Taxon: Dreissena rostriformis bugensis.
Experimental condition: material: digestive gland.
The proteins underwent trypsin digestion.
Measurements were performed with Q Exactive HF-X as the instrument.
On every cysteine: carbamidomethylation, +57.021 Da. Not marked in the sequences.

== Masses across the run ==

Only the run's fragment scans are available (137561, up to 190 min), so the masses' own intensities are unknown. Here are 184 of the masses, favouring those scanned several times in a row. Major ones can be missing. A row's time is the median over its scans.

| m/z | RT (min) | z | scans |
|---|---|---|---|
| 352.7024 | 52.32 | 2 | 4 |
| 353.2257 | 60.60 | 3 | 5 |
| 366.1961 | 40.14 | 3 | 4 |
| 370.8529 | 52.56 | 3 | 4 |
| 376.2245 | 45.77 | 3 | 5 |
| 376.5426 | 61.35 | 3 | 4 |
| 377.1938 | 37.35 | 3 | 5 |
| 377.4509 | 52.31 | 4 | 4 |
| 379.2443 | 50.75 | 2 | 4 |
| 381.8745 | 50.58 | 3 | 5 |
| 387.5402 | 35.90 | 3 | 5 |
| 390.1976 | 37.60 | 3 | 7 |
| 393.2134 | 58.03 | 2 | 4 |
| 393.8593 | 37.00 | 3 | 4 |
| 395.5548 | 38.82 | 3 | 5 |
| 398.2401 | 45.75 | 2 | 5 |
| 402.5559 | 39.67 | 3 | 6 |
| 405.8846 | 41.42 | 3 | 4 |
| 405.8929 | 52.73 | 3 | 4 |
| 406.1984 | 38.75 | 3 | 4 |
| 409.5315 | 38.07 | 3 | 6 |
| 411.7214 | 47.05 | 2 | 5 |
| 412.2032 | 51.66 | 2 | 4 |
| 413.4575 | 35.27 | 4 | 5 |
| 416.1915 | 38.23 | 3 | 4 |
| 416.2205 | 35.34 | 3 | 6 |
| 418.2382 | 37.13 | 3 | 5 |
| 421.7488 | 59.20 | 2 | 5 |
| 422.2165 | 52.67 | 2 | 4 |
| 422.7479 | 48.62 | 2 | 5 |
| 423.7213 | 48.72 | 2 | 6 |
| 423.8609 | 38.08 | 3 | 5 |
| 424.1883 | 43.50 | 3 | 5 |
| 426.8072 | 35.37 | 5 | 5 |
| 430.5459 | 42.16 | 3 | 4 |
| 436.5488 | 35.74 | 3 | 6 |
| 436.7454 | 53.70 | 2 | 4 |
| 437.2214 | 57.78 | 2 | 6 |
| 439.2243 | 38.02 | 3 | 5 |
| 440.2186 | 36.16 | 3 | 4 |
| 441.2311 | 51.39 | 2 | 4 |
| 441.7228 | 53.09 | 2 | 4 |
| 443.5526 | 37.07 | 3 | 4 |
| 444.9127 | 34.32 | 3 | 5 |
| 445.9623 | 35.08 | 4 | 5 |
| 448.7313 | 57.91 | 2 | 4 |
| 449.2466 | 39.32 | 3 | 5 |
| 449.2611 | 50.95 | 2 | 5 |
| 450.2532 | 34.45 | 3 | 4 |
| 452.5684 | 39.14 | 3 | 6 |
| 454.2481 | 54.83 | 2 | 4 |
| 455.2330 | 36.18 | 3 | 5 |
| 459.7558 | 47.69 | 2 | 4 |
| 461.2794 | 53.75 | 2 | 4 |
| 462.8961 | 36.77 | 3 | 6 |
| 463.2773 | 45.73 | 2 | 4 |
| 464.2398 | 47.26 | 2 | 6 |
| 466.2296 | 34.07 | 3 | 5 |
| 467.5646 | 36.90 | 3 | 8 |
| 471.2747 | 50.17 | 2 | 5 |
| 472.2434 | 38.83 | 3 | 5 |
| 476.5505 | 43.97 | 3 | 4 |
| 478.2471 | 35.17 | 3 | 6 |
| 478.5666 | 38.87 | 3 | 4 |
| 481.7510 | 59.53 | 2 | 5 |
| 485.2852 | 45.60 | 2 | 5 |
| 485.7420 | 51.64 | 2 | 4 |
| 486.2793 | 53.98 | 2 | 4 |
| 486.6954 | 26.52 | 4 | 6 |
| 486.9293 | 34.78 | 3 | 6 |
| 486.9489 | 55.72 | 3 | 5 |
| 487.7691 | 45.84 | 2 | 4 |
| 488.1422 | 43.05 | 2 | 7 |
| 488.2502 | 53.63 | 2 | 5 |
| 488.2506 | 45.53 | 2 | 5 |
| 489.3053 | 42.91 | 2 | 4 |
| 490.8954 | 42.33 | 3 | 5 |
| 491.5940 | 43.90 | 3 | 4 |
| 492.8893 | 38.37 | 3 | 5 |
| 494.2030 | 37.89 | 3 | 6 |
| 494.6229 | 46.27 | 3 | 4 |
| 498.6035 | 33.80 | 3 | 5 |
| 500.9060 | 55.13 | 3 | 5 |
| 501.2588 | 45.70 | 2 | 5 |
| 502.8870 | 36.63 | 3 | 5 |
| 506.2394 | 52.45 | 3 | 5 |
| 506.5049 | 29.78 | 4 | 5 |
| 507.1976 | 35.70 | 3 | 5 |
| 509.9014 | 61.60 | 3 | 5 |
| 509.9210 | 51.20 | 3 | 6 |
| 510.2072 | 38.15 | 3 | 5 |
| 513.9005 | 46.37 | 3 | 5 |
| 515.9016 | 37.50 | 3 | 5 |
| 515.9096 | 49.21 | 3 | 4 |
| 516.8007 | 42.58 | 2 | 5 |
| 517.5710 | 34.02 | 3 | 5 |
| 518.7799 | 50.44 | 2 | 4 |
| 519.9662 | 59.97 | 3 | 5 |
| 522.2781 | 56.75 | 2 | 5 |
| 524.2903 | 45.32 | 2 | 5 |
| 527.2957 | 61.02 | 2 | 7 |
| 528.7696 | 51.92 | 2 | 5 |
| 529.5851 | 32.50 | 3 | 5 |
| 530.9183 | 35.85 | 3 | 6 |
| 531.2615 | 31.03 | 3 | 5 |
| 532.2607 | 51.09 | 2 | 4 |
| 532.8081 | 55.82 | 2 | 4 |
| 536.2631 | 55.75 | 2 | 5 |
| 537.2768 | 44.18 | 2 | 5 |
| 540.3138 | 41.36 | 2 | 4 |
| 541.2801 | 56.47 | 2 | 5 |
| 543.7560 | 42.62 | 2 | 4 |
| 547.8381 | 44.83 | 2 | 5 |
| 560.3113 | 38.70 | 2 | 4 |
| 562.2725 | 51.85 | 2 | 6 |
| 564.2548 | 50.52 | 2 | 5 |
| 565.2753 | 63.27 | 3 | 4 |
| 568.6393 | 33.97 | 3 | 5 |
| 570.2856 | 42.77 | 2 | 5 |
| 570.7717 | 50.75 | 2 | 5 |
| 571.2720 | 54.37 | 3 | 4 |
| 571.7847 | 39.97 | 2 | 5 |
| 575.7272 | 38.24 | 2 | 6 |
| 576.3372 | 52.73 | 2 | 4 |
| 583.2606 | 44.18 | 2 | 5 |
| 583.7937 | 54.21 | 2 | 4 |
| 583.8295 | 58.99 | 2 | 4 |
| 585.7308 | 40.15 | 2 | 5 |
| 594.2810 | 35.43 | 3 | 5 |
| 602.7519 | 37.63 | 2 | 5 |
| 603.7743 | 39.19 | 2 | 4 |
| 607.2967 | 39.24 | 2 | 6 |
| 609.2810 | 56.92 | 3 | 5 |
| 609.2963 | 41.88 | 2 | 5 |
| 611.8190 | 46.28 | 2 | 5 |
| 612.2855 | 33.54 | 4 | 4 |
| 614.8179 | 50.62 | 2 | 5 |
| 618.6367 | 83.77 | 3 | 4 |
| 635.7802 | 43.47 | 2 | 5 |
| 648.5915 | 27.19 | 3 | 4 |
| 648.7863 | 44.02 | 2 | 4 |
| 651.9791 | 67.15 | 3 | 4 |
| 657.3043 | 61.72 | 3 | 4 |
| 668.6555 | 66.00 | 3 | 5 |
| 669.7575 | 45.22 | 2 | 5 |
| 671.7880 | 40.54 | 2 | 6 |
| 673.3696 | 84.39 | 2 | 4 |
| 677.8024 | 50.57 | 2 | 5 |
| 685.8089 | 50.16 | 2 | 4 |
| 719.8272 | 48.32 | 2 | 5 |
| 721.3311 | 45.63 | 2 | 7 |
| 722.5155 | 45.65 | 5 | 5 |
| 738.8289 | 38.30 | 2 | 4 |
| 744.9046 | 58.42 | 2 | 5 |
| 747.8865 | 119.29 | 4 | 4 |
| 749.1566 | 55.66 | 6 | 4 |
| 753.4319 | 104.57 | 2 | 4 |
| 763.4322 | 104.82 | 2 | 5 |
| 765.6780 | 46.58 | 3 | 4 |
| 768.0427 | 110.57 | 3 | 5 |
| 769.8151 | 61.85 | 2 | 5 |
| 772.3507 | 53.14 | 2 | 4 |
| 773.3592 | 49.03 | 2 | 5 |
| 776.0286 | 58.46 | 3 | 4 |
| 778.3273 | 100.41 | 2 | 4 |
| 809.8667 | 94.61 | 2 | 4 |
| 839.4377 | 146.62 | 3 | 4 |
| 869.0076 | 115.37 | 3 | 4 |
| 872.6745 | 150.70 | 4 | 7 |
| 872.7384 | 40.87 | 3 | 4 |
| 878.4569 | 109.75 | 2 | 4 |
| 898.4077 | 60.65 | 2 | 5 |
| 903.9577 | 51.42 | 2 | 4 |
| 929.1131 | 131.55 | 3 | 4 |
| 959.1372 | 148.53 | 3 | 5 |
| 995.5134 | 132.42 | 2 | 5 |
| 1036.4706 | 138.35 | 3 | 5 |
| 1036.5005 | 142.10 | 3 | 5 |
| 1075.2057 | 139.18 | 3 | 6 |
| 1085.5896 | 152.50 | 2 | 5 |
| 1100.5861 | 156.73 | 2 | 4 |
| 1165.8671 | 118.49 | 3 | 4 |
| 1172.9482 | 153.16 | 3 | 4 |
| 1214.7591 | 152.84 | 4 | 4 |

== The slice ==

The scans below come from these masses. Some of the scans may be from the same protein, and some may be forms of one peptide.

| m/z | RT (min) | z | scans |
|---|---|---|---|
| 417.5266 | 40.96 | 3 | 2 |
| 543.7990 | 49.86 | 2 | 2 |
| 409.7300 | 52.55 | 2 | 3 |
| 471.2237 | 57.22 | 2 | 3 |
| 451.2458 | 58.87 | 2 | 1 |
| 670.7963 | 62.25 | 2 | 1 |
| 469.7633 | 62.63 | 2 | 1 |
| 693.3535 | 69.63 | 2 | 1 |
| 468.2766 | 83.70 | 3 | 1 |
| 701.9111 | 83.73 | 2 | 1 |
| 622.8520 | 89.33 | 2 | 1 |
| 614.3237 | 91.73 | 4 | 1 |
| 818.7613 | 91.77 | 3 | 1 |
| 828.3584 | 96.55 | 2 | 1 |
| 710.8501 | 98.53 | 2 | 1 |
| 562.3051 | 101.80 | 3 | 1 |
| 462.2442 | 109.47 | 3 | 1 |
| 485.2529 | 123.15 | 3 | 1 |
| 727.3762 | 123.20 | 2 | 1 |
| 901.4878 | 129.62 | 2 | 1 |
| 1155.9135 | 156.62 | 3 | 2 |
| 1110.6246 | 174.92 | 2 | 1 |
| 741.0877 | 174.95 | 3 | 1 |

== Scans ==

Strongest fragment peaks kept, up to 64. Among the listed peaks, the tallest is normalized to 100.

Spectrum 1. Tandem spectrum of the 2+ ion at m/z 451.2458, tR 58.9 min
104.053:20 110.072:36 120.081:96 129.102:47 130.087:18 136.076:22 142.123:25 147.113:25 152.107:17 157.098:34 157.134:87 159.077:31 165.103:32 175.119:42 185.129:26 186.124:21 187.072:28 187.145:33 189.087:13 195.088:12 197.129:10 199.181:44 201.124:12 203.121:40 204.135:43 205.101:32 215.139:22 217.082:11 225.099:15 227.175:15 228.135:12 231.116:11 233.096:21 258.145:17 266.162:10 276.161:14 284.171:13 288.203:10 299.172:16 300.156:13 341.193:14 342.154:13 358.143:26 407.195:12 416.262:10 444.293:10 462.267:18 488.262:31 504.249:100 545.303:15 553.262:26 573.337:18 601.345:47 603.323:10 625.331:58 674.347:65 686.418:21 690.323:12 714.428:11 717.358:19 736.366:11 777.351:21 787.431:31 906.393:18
Fragment ions:
  147.11 y1+
  276.16 y2+
  407.20 y3+
  504.25 y4+
  603.32 y5+
  717.36 y6+
  185.13 b2+
  299.17 b3+
  129.10 y1-H2O+
  130.09 y1-NH3+
  258.15 y2-H2O+
  157.13 a2+
  358.14 int. PME
  104.05 imm. M
Candidate sequences:
1. ALNVPMEK (very strong, 99%)
From: FAD-binding PCMH-type domain-containing protein (DPMN_056899, A0A9D4HU16, Dreissena polymorpha)

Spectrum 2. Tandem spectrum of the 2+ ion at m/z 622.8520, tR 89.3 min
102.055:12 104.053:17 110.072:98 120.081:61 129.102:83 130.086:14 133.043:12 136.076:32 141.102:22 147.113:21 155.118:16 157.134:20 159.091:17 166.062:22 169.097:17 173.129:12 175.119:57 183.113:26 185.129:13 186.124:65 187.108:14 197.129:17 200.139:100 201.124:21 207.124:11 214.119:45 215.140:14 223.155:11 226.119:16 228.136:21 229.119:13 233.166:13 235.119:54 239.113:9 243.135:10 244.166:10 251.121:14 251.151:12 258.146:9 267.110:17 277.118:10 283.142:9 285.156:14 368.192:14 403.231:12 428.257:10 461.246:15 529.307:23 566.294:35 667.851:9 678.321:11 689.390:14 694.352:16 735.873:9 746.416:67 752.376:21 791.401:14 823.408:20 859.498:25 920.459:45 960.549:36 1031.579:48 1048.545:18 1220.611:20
Fragment ions:
  175.12 y1+
  689.39 y7+
  746.42 y8+
  859.50 y9+
  960.55 y10+
  1031.58 y11+
  214.12 b2+
  285.16 b3+
  368.19 b4-H2O+
  186.12 a2+
  228.14 int. LGG
  258.15 int. GSI
Candidate sequences:
1. NVATLGGSILSGR (very strong, 99%)
From: FAD-binding PCMH-type domain-containing protein (DPMN_056899, A0A9D4HU16, Dreissena polymorpha)

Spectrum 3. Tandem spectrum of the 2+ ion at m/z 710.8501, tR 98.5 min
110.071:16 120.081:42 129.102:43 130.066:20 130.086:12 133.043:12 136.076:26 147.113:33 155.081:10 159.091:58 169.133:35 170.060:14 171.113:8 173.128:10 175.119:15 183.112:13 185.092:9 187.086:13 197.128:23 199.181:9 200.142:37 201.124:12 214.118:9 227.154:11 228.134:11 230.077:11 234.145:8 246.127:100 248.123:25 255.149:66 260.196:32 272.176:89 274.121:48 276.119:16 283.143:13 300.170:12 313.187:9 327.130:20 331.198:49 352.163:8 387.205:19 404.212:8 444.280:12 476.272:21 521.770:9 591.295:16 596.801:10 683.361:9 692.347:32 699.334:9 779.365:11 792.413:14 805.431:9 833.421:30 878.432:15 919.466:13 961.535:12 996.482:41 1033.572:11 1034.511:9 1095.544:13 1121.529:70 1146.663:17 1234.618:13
Fragment ions:
  147.11 y1+
  260.20 y2+
  476.27 y4+
  591.30 y5+
  692.35 y6+
  805.43 y7+
  919.47 y8+
  1034.51 y9+
  1121.53 y10+
  1234.62 y11+
  300.17 b2+
  387.21 b3+
  129.10 y1-H2O+
  130.09 y1-NH3+
  272.18 a2+
  159.09 imm. W
Candidate sequences:
1. WLSDNLTDTDLK (very strong, 99%)
From: a variant or close relative of Sulfotransferase domain-containing protein (DPMN_168441, A0A9D4F2R4, Dreissena polymorpha)

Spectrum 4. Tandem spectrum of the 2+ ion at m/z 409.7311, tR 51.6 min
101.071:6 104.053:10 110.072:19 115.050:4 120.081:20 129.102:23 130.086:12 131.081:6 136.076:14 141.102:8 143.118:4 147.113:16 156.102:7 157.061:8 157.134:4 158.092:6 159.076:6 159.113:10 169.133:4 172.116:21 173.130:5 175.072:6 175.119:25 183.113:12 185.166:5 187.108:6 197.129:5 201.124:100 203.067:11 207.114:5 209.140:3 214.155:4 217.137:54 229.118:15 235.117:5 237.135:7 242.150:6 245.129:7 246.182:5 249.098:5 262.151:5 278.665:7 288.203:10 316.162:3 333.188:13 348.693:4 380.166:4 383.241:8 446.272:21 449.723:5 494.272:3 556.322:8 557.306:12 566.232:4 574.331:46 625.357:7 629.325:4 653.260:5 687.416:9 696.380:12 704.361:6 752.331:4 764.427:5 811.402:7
Fragment ions:
  175.12 y1+
  262.15 y2+
  333.19 y3+
  446.27 y4+
  574.33 y5+
  687.42 y6+
  245.13 b2+
  557.31 b5+
  158.09 y1-NH3+
  316.16 y3-NH3+
  556.32 y5-H2O+
  278.67 y5-H2O++
  217.14 a2+
  101.07 imm. Q
  104.05 imm. M
Candidate sequences:
1. MIQIASR (very strong, 99%)
From: FAD-binding PCMH-type domain-containing protein (DPMN_056899, A0A9D4HU16, Dreissena polymorpha)

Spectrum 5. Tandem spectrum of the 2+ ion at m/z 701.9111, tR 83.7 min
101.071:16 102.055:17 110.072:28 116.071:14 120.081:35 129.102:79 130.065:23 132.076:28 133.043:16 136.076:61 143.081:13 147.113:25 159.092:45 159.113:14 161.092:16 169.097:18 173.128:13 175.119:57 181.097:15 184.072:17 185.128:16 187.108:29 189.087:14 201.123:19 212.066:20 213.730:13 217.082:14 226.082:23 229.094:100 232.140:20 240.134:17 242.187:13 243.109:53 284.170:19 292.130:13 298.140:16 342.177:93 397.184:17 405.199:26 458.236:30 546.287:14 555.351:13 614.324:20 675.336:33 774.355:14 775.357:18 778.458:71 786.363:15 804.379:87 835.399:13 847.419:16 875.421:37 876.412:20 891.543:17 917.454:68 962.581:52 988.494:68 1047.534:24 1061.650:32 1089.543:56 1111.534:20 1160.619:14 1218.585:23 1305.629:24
Fragment ions:
  147.11 y1+
  284.17 y2+
  778.46 y8+
  891.54 y9+
  962.58 y10+
  1061.65 y11+
  229.09 b2+
  342.18 b3+
  129.10 y1-H2O+
  212.07 b2-NH3+
  240.13 int. PAA
  110.07 imm. H
Candidate sequences:
1. NNLVALPAAIAAHK (very strong, 99%)
From: FAD-binding PCMH-type domain-containing protein (DPMN_056899, A0A9D4HU16, Dreissena polymorpha)

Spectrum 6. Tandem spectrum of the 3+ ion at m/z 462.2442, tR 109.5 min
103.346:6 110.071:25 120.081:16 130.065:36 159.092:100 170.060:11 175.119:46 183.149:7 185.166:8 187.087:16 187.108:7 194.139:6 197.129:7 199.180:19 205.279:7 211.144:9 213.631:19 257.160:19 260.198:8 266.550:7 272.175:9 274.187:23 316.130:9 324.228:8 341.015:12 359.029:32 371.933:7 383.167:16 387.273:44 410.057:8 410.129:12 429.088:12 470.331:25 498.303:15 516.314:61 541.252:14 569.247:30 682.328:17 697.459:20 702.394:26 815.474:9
Fragment ions:
  175.12 y1+
  274.19 y2+
  387.27 y3+
  194.14 y3++
  516.31 y4+
  702.39 y5+
  815.47 y6+
  383.17 b4+
  569.25 b5+
  682.33 b6+
  257.16 y2-NH3+
  498.30 y4-H2O+
  541.25 a5+
  316.13 int. WE
  110.07 imm. H
  159.09 imm. W
Candidate sequences:
1. SGTHWLWEIVR via the M+1 peak (very strong, 99%)
From: Sulfotransferase domain-containing protein (DPMN_168441, A0A9D4F2R4, Dreissena polymorpha)

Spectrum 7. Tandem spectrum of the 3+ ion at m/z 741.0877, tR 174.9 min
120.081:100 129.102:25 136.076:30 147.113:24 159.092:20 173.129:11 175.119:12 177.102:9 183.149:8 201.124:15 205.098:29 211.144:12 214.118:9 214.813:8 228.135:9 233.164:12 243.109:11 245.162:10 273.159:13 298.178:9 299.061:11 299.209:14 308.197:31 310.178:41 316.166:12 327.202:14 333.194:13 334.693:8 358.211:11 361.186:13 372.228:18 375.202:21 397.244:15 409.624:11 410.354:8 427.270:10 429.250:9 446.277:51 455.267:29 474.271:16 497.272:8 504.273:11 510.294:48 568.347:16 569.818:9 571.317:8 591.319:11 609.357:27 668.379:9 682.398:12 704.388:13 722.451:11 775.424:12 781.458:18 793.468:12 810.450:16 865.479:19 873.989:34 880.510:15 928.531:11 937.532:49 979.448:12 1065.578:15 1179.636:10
Fragment ions:
  147.11 y1+
  310.18 y2+
  510.29 y4+
  609.36 y5+
  722.45 y6+
  793.47 y7+
  397.24 y7++
  880.51 y8+
  937.53 y9+
  1065.58 y10+
  1179.64 y11+
  873.99 y16++
  205.10 b2+
  361.19 b4+
  474.27 b5+
  571.32 b6+
  668.38 b7+
  781.46 b8+
  928.53 b9+
  129.10 y1-H2O+
  865.48 y16-NH3++
  177.10 a2+
  333.19 a4+
  446.28 a5+
  173.13 int. SI-CO
  183.15 int. LP-CO
  201.12 int. SI
  211.14 int. LP
  214.12 int. GVG
  228.14 int. LN
  243.11 int. NQ
  308.20 int. LPP
  327.20 int. GVGL
  358.21 int. PLF
  375.20 int. FLN
  455.27 int. PPLF
  568.35 int. PPLFL
  120.08 imm. F
  136.08 imm. Y
Candidate sequences:
1. FGVGLPPLFLNQGSALVSIYK via the M+1 peak (very strong, 99%)
From: FAD-binding PCMH-type domain-containing protein (DPMN_056899, A0A9D4HU16, Dreissena polymorpha)

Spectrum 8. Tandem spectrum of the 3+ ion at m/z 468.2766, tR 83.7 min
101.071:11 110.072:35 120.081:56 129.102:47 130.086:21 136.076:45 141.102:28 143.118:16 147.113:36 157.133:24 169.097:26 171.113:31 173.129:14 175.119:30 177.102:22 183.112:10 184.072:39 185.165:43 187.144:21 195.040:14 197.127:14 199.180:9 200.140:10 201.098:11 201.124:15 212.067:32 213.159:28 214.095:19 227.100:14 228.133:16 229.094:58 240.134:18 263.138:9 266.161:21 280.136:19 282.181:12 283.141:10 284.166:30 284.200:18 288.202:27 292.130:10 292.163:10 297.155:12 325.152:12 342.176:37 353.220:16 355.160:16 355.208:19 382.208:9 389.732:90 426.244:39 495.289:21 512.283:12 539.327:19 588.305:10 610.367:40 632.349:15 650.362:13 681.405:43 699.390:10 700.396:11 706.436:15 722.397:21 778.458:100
Same neutral mass as scan 5, in a different charge state and at about the same time. Shared peaks include scan 5's b2+, b3+, y1+ and y8+.
Fragment ions:
  147.11 y1+
  355.21 y3+
  426.24 y4+
  539.33 y5+
  610.37 y6+
  681.41 y7+
  778.46 y8+
  389.73 y8++
  229.09 b2+
  342.18 b3+
  512.28 b5+
  129.10 y1-H2O+
  130.09 y1-NH3+
  266.16 y2-H2O+
  212.07 b2-NH3+
  325.15 b3-NH3+
  201.10 a2+
  240.13 int. PAA
  282.18 int. ALP
  353.22 int. ALPA
  495.29 int. PAAIAA
  110.07 imm. H
Candidate sequences:
1. NNLVALPAAIAAHK (very strong, 99%)
From: FAD-binding PCMH-type domain-containing protein (DPMN_056899, A0A9D4HU16, Dreissena polymorpha)

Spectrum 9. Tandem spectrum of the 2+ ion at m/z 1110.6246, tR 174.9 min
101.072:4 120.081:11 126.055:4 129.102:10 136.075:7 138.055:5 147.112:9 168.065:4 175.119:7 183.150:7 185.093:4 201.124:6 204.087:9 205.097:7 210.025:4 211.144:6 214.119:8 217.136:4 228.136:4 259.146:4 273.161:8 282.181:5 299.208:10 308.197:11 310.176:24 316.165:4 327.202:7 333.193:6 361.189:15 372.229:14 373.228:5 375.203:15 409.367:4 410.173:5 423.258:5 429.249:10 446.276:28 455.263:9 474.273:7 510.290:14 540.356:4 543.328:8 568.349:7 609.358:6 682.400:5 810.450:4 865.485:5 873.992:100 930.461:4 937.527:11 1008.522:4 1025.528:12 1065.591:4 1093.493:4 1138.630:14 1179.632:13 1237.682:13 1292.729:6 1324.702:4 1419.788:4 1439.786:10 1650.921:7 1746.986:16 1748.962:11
Fragment ions:
  147.11 y1+
  310.18 y2+
  423.26 y3+
  510.29 y4+
  609.36 y5+
  937.53 y9+
  1065.59 y10+
  1179.63 y11+
  1292.73 y12+
  1439.79 y13+
  1746.99 y16+
  873.99 y16++
  205.10 b2+
  361.19 b4+
  474.27 b5+
  129.10 y1-H2O+
  865.49 y16-NH3++
  1138.63 b11-NH3+
  333.19 a4+
  446.28 a5+
  183.15 int. LP-CO
  201.12 int. SI
  211.14 int. LP
  214.12 int. GVG
  228.14 int. LN
  308.20 int. LPP
  327.20 int. GVGL
  375.20 int. FLN
  455.26 int. PPLF
  568.35 int. PPLFL
  101.07 imm. Q
  120.08 imm. F
  136.08 imm. Y
Candidate sequences:
1. FGVGLPPLFLNQGSALVSIYK (very strong, 99%)
From: FAD-binding PCMH-type domain-containing protein (DPMN_056899, A0A9D4HU16, Dreissena polymorpha)

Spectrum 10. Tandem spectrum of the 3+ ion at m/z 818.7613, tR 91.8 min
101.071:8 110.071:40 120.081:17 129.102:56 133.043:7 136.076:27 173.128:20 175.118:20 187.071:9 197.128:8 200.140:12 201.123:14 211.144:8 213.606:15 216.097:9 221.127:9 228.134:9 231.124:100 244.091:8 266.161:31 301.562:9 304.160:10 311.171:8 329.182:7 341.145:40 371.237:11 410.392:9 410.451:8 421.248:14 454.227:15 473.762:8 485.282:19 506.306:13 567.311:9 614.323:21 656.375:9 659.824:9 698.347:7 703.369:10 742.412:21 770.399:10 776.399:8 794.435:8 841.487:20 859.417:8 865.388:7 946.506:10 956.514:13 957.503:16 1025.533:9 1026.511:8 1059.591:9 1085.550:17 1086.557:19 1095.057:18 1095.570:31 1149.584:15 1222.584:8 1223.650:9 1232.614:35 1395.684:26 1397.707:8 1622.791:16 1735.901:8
Fragment ions:
  175.12 y1+
  371.24 y3+
  485.28 y4+
  614.32 y5+
  742.41 y6+
  841.49 y7+
  421.25 y7++
  956.51 y8+
  1085.55 y9+
  1232.61 y10+
  1395.68 y11+
  698.35 y11++
  1622.79 y13+
  1735.90 y14+
  1095.06 y18++
  266.16 b2+
  946.51 b8+
  473.76 b8++
  1059.59 b9+
  1086.56 y18-NH3++
  197.13 int. PV
  200.14 int. LN-CO
  216.10 int. DQ-CO
  228.13 int. LN
  244.09 int. DQ
  311.17 int. NPV
  341.15 int. PDQ
  454.23 int. PDQI
  567.31 int. PDQIL
  101.07 imm. Q
  110.07 imm. H
  120.08 imm. F
  136.08 imm. Y
Candidate sequences:
1. KHPDQILNLYFEDVKENPVR (very strong, 99%)
From: Sulfotransferase domain-containing protein (DPMN_168441, A0A9D4F2R4, Dreissena polymorpha)

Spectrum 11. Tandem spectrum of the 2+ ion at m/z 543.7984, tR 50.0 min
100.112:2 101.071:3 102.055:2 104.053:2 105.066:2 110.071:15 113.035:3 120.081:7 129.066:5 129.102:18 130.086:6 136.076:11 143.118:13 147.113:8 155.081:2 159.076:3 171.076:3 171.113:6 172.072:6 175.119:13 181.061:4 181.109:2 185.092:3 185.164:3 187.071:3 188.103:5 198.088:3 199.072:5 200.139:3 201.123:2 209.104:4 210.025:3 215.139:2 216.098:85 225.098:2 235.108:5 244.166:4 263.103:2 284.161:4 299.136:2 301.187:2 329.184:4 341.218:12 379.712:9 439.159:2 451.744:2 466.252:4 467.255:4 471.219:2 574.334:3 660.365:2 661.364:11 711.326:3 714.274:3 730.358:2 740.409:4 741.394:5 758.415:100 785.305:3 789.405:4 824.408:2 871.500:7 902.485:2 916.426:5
Fragment ions:
  175.12 y1+
  574.33 y5+
  661.36 y6+
  758.42 y7+
  379.71 y7++
  871.50 y8+
  216.10 b2+
  329.18 b3+
  740.41 y7-H2O+
  741.39 y7-NH3+
  198.09 b2-H2O+
  199.07 b2-NH3+
  711.33 b7-NH3+
  188.10 a2+
  301.19 a3+
  185.09 int. PS
  299.14 int. PSN
  471.22 int. PSNTA
Candidate sequences:
1. TNIPSNTAIR (very strong, 99%)
From: FAD-binding PCMH-type domain-containing protein (DPMN_056899, A0A9D4HU16, Dreissena polymorpha)

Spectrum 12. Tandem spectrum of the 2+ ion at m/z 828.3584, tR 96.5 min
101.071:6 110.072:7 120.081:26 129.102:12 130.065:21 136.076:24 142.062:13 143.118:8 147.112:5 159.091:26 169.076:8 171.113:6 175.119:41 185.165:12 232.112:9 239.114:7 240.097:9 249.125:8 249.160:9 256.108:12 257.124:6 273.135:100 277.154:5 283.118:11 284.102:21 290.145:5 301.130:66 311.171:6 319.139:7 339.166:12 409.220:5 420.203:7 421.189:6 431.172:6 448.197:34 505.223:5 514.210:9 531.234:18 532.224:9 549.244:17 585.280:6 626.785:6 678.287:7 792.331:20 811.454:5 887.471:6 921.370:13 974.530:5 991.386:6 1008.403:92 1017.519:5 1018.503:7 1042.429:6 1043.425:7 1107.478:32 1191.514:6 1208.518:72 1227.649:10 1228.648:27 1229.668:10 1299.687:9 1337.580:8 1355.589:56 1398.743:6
Fragment ions:
  175.12 y1+
  290.15 y2+
  421.19 y3+
  678.29 y5+
  792.33 y6+
  921.37 y7+
  1008.40 y8+
  1208.52 y10+
  1355.59 y11+
  301.13 b2+
  448.20 b3+
  549.24 b4+
  1107.48 b9+
  991.39 y8-NH3+
  1337.58 y11-H2O+
  283.12 b2-H2O+
  284.10 b2-NH3+
  431.17 b3-NH3+
  531.23 b4-H2O+
  532.22 b4-NH3+
  273.14 a2+
  420.20 a3+
  249.13 int. FT
  101.07 imm. Q
  120.08 imm. F
  159.09 imm. W
Candidate sequences:
1. NWFTVSENEQMDR (very strong, 99%)
From: Sulfotransferase domain-containing protein (DPMN_168441, A0A9D4F2R4, Dreissena polymorpha)

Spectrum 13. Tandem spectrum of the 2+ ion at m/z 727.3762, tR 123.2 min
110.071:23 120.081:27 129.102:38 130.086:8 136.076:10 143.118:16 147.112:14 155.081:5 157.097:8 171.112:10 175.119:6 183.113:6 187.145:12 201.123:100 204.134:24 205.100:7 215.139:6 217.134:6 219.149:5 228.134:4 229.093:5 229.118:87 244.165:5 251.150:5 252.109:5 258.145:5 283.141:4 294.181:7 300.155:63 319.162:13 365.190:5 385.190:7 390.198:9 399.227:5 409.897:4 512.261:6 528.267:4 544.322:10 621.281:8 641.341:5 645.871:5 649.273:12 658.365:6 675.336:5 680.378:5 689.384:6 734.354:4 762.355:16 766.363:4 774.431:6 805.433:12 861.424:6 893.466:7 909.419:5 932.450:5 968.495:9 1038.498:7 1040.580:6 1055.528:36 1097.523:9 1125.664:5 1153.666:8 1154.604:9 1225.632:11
Fragment ions:
  147.11 y1+
  294.18 y2+
  544.32 y4+
  658.37 y5+
  805.43 y6+
  968.50 y7+
  1055.53 y8+
  528.27 y8++
  1154.60 y9+
  1225.63 y10+
  229.12 b2+
  300.16 b3+
  399.23 b4+
  129.10 y1-H2O+
  130.09 y1-NH3+
  641.34 y5-NH3+
  1038.50 y8-NH3+
  201.12 a2+
  143.12 int. AV-CO
  171.11 int. AV
  251.15 int. HL
  252.11 int. NH
  258.15 int. AVS
  365.19 int. NHL
  512.26 int. FNHL
  110.07 imm. H
  120.08 imm. F
  136.08 imm. Y
Candidate sequences:
1. DIAVSYFNHLFK (moderate, 70%)
2. DIAVSYFNHIFK (very weak, 25%)
These differ only by I and L, which have the same mass.
From: Sulfotransferase domain-containing protein (DPMN_168441, A0A9D4F2R4, Dreissena polymorpha)

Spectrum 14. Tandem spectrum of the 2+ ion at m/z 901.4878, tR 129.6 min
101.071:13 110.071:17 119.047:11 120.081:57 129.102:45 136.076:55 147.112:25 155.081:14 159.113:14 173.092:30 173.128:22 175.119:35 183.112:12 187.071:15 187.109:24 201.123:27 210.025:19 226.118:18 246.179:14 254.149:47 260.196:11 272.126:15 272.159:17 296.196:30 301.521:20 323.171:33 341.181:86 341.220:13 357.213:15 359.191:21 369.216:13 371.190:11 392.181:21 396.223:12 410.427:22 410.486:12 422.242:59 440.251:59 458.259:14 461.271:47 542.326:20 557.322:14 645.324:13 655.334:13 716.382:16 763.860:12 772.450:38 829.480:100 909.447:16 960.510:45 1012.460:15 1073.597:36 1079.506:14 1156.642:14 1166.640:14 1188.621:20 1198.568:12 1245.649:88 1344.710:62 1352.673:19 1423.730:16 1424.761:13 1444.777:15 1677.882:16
Fragment ions:
  147.11 y1+
  260.20 y2+
  461.27 y4+
  772.45 y7+
  829.48 y8+
  960.51 y9+
  1073.60 y10+
  1188.62 y11+
  1245.65 y12+
  1344.71 y13+
  173.09 b2+
  272.16 b3+
  359.19 b4+
  458.26 b5+
  557.32 b6+
  129.10 y1-H2O+
  357.21 y3-NH3+
  155.08 b2-H2O+
  254.15 b3-H2O+
  341.18 b4-H2O+
  440.25 b5-H2O+
  159.11 int. VS-CO
  173.13 int. TV-CO
  183.11 int. TV-H2O
  187.11 int. VS
  201.12 int. TV
  272.13 int. VGD
  371.19 int. VVGD
Candidate sequences:
1. ATVSVVGDIMGPTLSNLK (very strong, 99%)
From: Alpha-2-macroglobulin (DPMN_107739, A0A9D4K7I7, Dreissena polymorpha)

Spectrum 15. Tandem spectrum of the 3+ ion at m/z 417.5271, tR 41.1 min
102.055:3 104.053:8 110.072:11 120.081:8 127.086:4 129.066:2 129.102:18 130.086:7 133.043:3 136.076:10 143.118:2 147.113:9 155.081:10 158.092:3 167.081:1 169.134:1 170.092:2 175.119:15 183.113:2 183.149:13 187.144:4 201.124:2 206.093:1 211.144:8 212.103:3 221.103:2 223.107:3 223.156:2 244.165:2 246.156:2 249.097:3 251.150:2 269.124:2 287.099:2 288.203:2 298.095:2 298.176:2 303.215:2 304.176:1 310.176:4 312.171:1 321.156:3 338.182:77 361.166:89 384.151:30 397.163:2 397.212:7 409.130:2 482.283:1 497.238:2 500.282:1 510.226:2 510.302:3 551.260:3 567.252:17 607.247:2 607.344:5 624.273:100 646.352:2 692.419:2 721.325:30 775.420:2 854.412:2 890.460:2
Fragment ions:
  147.11 y1+
  310.18 y2+
  397.21 y3+
  510.30 y4+
  607.34 y5+
  304.18 y5++
  854.41 y7+
  397.16 b3+
  129.10 y1-H2O+
  130.09 y1-NH3+
  551.26 y9-H2O++
  104.05 imm. M
  110.07 imm. H
  133.04 imm. C(cam)
  136.08 imm. Y
Candidate sequences:
1. MQHCSPLSYK (strong, 90%)
From: FAD-binding PCMH-type domain-containing protein (DPMN_056899, A0A9D4HU16, Dreissena polymorpha)

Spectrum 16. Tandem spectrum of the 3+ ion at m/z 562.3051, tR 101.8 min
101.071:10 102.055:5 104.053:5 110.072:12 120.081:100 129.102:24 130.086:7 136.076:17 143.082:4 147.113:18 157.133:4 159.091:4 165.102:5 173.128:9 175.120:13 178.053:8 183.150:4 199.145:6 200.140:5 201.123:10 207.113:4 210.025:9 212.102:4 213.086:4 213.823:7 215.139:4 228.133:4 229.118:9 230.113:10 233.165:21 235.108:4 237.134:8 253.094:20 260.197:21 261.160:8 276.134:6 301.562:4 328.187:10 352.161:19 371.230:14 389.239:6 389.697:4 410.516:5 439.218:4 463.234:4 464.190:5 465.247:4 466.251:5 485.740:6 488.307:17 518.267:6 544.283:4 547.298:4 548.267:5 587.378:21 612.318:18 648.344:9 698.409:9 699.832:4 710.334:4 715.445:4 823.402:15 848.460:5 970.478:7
Fragment ions: none
Candidate sequences: no confident match

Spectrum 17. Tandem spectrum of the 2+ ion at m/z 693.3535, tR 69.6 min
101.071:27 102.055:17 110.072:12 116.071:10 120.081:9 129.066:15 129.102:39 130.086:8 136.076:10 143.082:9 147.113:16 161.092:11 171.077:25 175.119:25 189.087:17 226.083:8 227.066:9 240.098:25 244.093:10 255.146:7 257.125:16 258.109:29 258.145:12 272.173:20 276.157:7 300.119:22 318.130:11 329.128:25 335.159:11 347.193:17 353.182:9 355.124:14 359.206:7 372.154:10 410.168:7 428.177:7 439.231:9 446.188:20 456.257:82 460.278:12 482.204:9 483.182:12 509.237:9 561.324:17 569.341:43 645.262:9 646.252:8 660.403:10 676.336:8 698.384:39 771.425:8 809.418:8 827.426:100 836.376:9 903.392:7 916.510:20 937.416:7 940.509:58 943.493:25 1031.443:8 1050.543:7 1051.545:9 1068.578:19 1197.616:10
Fragment ions:
  175.12 y1+
  272.17 y2+
  359.21 y3+
  456.26 y4+
  569.34 y5+
  698.38 y6+
  827.43 y7+
  940.51 y8+
  1068.58 y9+
  1197.62 y10+
  189.09 b2+
  318.13 b3+
  446.19 b4+
  255.15 y2-NH3+
  439.23 y4-NH3+
  809.42 y7-H2O+
  1051.55 y9-NH3+
  171.08 b2-H2O+
  300.12 b3-H2O+
  428.18 b4-H2O+
  161.09 a2+
  240.10 int. EQ-H2O
  258.11 int. EQ
  101.07 imm. Q
  102.06 imm. E
Candidate sequences:
1. STEQIEELPSPR (strong, 90%)
From: Sulfotransferase domain-containing protein (DPMN_168441, A0A9D4F2R4, Dreissena polymorpha)
Likely co-fragmented peptide: QDQQYKEQLGAQVTLAEK/3 at m/z 693.02, with y1+ 147.11, b2+ 244.09, y2+ 276.16, y3+ 347.19, b3+ 372.15, y4+ 460.28, y5+ 561.32, y9+ 916.51

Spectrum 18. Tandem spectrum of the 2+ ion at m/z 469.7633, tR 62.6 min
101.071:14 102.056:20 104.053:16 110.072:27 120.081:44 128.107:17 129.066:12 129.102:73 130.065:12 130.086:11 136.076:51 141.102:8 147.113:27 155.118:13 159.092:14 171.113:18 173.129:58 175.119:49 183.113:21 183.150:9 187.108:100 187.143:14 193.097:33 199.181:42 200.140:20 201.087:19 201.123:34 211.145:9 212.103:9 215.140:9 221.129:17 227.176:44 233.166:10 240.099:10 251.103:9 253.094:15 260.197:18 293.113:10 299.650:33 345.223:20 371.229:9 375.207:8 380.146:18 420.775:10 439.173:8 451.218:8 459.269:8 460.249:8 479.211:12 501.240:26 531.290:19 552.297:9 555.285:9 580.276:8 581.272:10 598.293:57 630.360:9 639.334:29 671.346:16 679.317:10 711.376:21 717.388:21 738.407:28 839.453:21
Fragment ions:
  147.11 y1+
  260.20 y2+
  552.30 y4+
  639.33 y5+
  738.41 y6+
  839.45 y7+
  201.12 b2+
  129.10 y1-H2O+
  130.09 y1-NH3+
  371.23 y3-H2O+
  183.11 b2-H2O+
  173.13 a2+
  380.15 int. SYE
  451.22 int. TVSY
  479.21 int. VSYE
  102.06 imm. E
  136.08 imm. Y
Candidate sequences:
1. VTVSYEIK (very strong, 99%)
From: Alpha-2-macroglobulin (DPMN_107739, A0A9D4K7I7, Dreissena polymorpha)

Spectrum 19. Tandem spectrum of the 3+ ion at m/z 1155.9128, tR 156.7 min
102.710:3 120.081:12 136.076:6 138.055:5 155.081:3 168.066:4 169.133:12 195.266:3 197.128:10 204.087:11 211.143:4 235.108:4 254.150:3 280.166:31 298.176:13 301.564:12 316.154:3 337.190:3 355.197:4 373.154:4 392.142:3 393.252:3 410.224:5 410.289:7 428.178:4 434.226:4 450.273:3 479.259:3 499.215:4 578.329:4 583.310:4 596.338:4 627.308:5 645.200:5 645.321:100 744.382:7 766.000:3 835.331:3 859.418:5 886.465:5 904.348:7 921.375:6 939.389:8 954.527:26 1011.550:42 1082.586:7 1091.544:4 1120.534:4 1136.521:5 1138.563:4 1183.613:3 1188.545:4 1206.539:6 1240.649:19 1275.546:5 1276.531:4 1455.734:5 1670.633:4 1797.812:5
Fragment ions: none
Candidate sequences: unassigned

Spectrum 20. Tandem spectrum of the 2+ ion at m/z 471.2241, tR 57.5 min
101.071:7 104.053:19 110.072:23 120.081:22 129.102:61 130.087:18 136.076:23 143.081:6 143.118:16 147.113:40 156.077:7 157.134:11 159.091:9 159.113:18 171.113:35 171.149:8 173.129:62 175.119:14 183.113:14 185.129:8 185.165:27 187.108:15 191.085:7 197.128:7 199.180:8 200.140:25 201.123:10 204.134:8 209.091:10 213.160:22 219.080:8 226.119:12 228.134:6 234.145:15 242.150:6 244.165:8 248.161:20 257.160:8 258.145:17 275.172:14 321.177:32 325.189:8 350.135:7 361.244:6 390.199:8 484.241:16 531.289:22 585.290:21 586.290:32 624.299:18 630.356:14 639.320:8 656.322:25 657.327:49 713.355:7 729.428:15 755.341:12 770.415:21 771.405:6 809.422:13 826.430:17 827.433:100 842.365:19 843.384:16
Fragment ions:
  147.11 y1+
  275.17 y2+
  390.20 y3+
  624.30 y5+
  755.34 y6+
  842.37 y7+
  187.11 b2+
  129.10 y1-H2O+
  130.09 y1-NH3+
  257.16 y2-H2O+
  258.15 y2-NH3+
  159.11 a2+
  101.07 imm. Q
  104.05 imm. M
  120.08 imm. F
Candidate sequences:
1. VSMSFDQK (very strong, 99%)
From: Alpha-2-macroglobulin (DPMN_107739, A0A9D4K7I7, Dreissena polymorpha)

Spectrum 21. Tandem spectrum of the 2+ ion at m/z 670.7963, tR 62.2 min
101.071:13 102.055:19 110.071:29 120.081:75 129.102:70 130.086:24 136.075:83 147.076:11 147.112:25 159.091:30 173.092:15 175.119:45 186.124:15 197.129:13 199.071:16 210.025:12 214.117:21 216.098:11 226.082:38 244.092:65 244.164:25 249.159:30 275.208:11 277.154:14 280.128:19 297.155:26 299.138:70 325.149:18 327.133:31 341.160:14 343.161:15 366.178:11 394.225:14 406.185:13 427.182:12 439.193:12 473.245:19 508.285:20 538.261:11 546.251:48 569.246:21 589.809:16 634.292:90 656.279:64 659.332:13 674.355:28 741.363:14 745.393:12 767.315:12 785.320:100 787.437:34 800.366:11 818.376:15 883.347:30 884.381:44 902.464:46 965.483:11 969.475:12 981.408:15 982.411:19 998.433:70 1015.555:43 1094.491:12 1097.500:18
Fragment ions:
  175.12 y1+
  406.19 y3+
  569.25 y4+
  656.28 y5+
  785.32 y6+
  884.38 y7+
  998.43 y8+
  1097.50 y9+
  244.09 b2+
  343.16 b3+
  767.32 y6-H2O+
  981.41 y8-NH3+
  226.08 b2-H2O+
  325.15 b3-H2O+
  439.19 b4-H2O+
  538.26 b5-H2O+
  102.06 a1+
  216.10 a2+
  136.08 imm. Y
  982.41 y8-NH3+ iso1
Candidate sequences:
1. ENVNVESYACR (very strong, 99%)
From: FAD-binding PCMH-type domain-containing protein (DPMN_056899, A0A9D4HU16, Dreissena polymorpha)

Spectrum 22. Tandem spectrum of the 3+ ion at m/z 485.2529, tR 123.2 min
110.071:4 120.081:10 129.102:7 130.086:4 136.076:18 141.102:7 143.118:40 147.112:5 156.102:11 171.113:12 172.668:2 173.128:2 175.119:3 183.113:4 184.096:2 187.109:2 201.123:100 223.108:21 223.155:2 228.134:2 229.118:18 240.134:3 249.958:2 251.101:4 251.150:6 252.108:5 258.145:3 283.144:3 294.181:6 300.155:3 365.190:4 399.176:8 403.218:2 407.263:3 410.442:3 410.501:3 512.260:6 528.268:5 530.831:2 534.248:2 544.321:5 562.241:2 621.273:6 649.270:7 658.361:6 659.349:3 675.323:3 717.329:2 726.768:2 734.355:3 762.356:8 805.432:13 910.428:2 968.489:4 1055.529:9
Fragment ions:
  147.11 y1+
  294.18 y2+
  407.26 y3+
  544.32 y4+
  658.36 y5+
  805.43 y6+
  403.22 y6++
  968.49 y7+
  1055.53 y8+
  528.27 y8++
  229.12 b2+
  300.16 b3+
  910.43 b8+
  129.10 y1-H2O+
  130.09 y1-NH3+
  201.12 a2+
  143.12 int. AV-CO
  171.11 int. AV
  223.11 int. SY-CO
  223.16 int. HL-CO
  240.13 int. AVS-H2O
  251.10 int. SY
  251.15 int. HL
  252.11 int. NH
  258.15 int. AVS
  365.19 int. NHL
  399.18 int. FNH
  512.26 int. FNHL
  562.24 int. YFNH
  110.07 imm. H
  120.08 imm. F
  136.08 imm. Y
Candidate sequences:
1. DIAVSYFNHLFK (moderate, 70%)
2. DIAVSYFNHIFK (very weak, 25%)
These differ only by I and L, which have the same mass.
From: Sulfotransferase domain-containing protein (DPMN_168441, A0A9D4F2R4, Dreissena polymorpha)

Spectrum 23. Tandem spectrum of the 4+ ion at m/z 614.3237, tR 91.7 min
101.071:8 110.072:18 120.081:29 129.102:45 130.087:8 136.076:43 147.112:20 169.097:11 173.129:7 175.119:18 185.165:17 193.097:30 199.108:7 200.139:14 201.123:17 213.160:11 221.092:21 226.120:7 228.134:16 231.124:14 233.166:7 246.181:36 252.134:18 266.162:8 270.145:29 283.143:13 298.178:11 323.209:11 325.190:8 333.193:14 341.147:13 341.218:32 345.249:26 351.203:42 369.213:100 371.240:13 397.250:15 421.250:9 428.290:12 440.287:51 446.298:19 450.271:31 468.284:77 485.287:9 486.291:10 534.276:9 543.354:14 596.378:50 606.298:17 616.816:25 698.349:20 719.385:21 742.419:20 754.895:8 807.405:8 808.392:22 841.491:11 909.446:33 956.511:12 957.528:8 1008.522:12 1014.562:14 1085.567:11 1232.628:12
The same neutral mass as scan 10, in a different charge state and at about the same time. The peaks in common include scan 10's y4+, y6+, y7+, y7++, y8+, y9+, y10+ and y11++.
Fragment ions:
  175.12 y1+
  371.24 y3+
  485.29 y4+
  742.42 y6+
  841.49 y7+
  421.25 y7++
  956.51 y8+
  1085.57 y9+
  1232.63 y10+
  616.82 y10++
  698.35 y11++
  754.90 y12++
  266.16 b2+
  606.30 b5+
  719.39 b6+
  807.41 b13++
  534.28 y9-H2O++
  341.15 int. PDQ
  341.22 int. ILN
  101.07 imm. Q
  110.07 imm. H
  120.08 imm. F
  136.08 imm. Y
Candidate sequences:
1. KHPDQILNLYFEDVKENPVR (very strong, 99%)
From: Sulfotransferase domain-containing protein (DPMN_168441, A0A9D4F2R4, Dreissena polymorpha)

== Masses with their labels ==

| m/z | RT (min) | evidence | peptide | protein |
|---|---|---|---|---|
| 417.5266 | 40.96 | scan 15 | MQHCSPLSYK | FAD-binding PCMH-type domain-containing protein (A0A9D4HU16) |
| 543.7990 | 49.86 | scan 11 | TNIPSNTAIR | FAD-binding PCMH-type domain-containing protein (A0A9D4HU16) |
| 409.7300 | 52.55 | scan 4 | MIQIASR | FAD-binding PCMH-type domain-containing protein (A0A9D4HU16) |
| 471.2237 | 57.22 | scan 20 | VSMSFDQK | Alpha-2-macroglobulin (A0A9D4K7I7) |
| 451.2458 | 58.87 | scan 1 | ALNVPMEK | FAD-binding PCMH-type domain-containing protein (A0A9D4HU16) |
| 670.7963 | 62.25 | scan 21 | ENVNVESYACR | FAD-binding PCMH-type domain-containing protein (A0A9D4HU16) |
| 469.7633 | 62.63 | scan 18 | VTVSYEIK | Alpha-2-macroglobulin (A0A9D4K7I7) |
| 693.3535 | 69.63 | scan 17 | STEQIEELPSPR | Sulfotransferase domain-containing protein (A0A9D4F2R4) |
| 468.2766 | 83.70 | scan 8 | NNLVALPAAIAAHK | FAD-binding PCMH-type domain-containing protein (A0A9D4HU16) |
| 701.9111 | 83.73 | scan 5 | NNLVALPAAIAAHK | FAD-binding PCMH-type domain-containing protein (A0A9D4HU16) |
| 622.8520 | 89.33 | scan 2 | NVATLGGSILSGR | FAD-binding PCMH-type domain-containing protein (A0A9D4HU16) |
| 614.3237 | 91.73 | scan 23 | KHPDQILNLYFEDVKENPVR | Sulfotransferase domain-containing protein (A0A9D4F2R4) |
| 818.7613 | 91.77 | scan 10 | KHPDQILNLYFEDVKENPVR | Sulfotransferase domain-containing protein (A0A9D4F2R4) |
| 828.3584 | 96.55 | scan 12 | NWFTVSENEQMDR | Sulfotransferase domain-containing protein (A0A9D4F2R4) |
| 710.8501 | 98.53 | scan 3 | WLSDNLTDTDLK | a variant or close relative of Sulfotransferase domain-containing protein (A0A9D4F2R4) |
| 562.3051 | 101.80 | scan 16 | unassigned | - |
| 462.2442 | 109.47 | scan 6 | SGTHWLWEIVR via the M+1 peak | Sulfotransferase domain-containing protein (A0A9D4F2R4) |
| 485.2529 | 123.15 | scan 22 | DIAVSYFNHLFK (I or L uncertain) | Sulfotransferase domain-containing protein (A0A9D4F2R4) |
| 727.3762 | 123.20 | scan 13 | DIAVSYFNHLFK (I or L uncertain) | Sulfotransferase domain-containing protein (A0A9D4F2R4) |
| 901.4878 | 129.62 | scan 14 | ATVSVVGDIMGPTLSNLK | Alpha-2-macroglobulin (A0A9D4K7I7) |
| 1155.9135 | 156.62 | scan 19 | unassigned | - |
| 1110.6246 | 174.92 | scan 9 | FGVGLPPLFLNQGSALVSIYK | FAD-binding PCMH-type domain-containing protein (A0A9D4HU16) |
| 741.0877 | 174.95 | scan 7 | FGVGLPPLFLNQGSALVSIYK via the M+1 peak | FAD-binding PCMH-type domain-containing protein (A0A9D4HU16) |

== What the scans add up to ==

- Scans 1, 2, 4, 5, 7, 8, 9, 11, 15 and 21: 8 peptides of FAD-binding PCMH-type domain-containing protein (DPMN_056899, A0A9D4HU16, Dreissena polymorpha). These scans cover residues 175-187, 598-611, 685-705, 798-818, 839-853 and 1014-1023 of its 1110 residues.
- Scans 3, 6, 10, 12, 13, 17, 22 and 23: 6 peptides of Sulfotransferase domain-containing protein (DPMN_168441, A0A9D4F2R4, Dreissena polymorpha) or of its close relatives.
- Scans 14, 18 and 20: 3 peptides of Alpha-2-macroglobulin (DPMN_107739, A0A9D4K7I7, Dreissena polymorpha). These scans cover residues 702-709, 1091-1108 and 1594-1601 of its 1786 residues.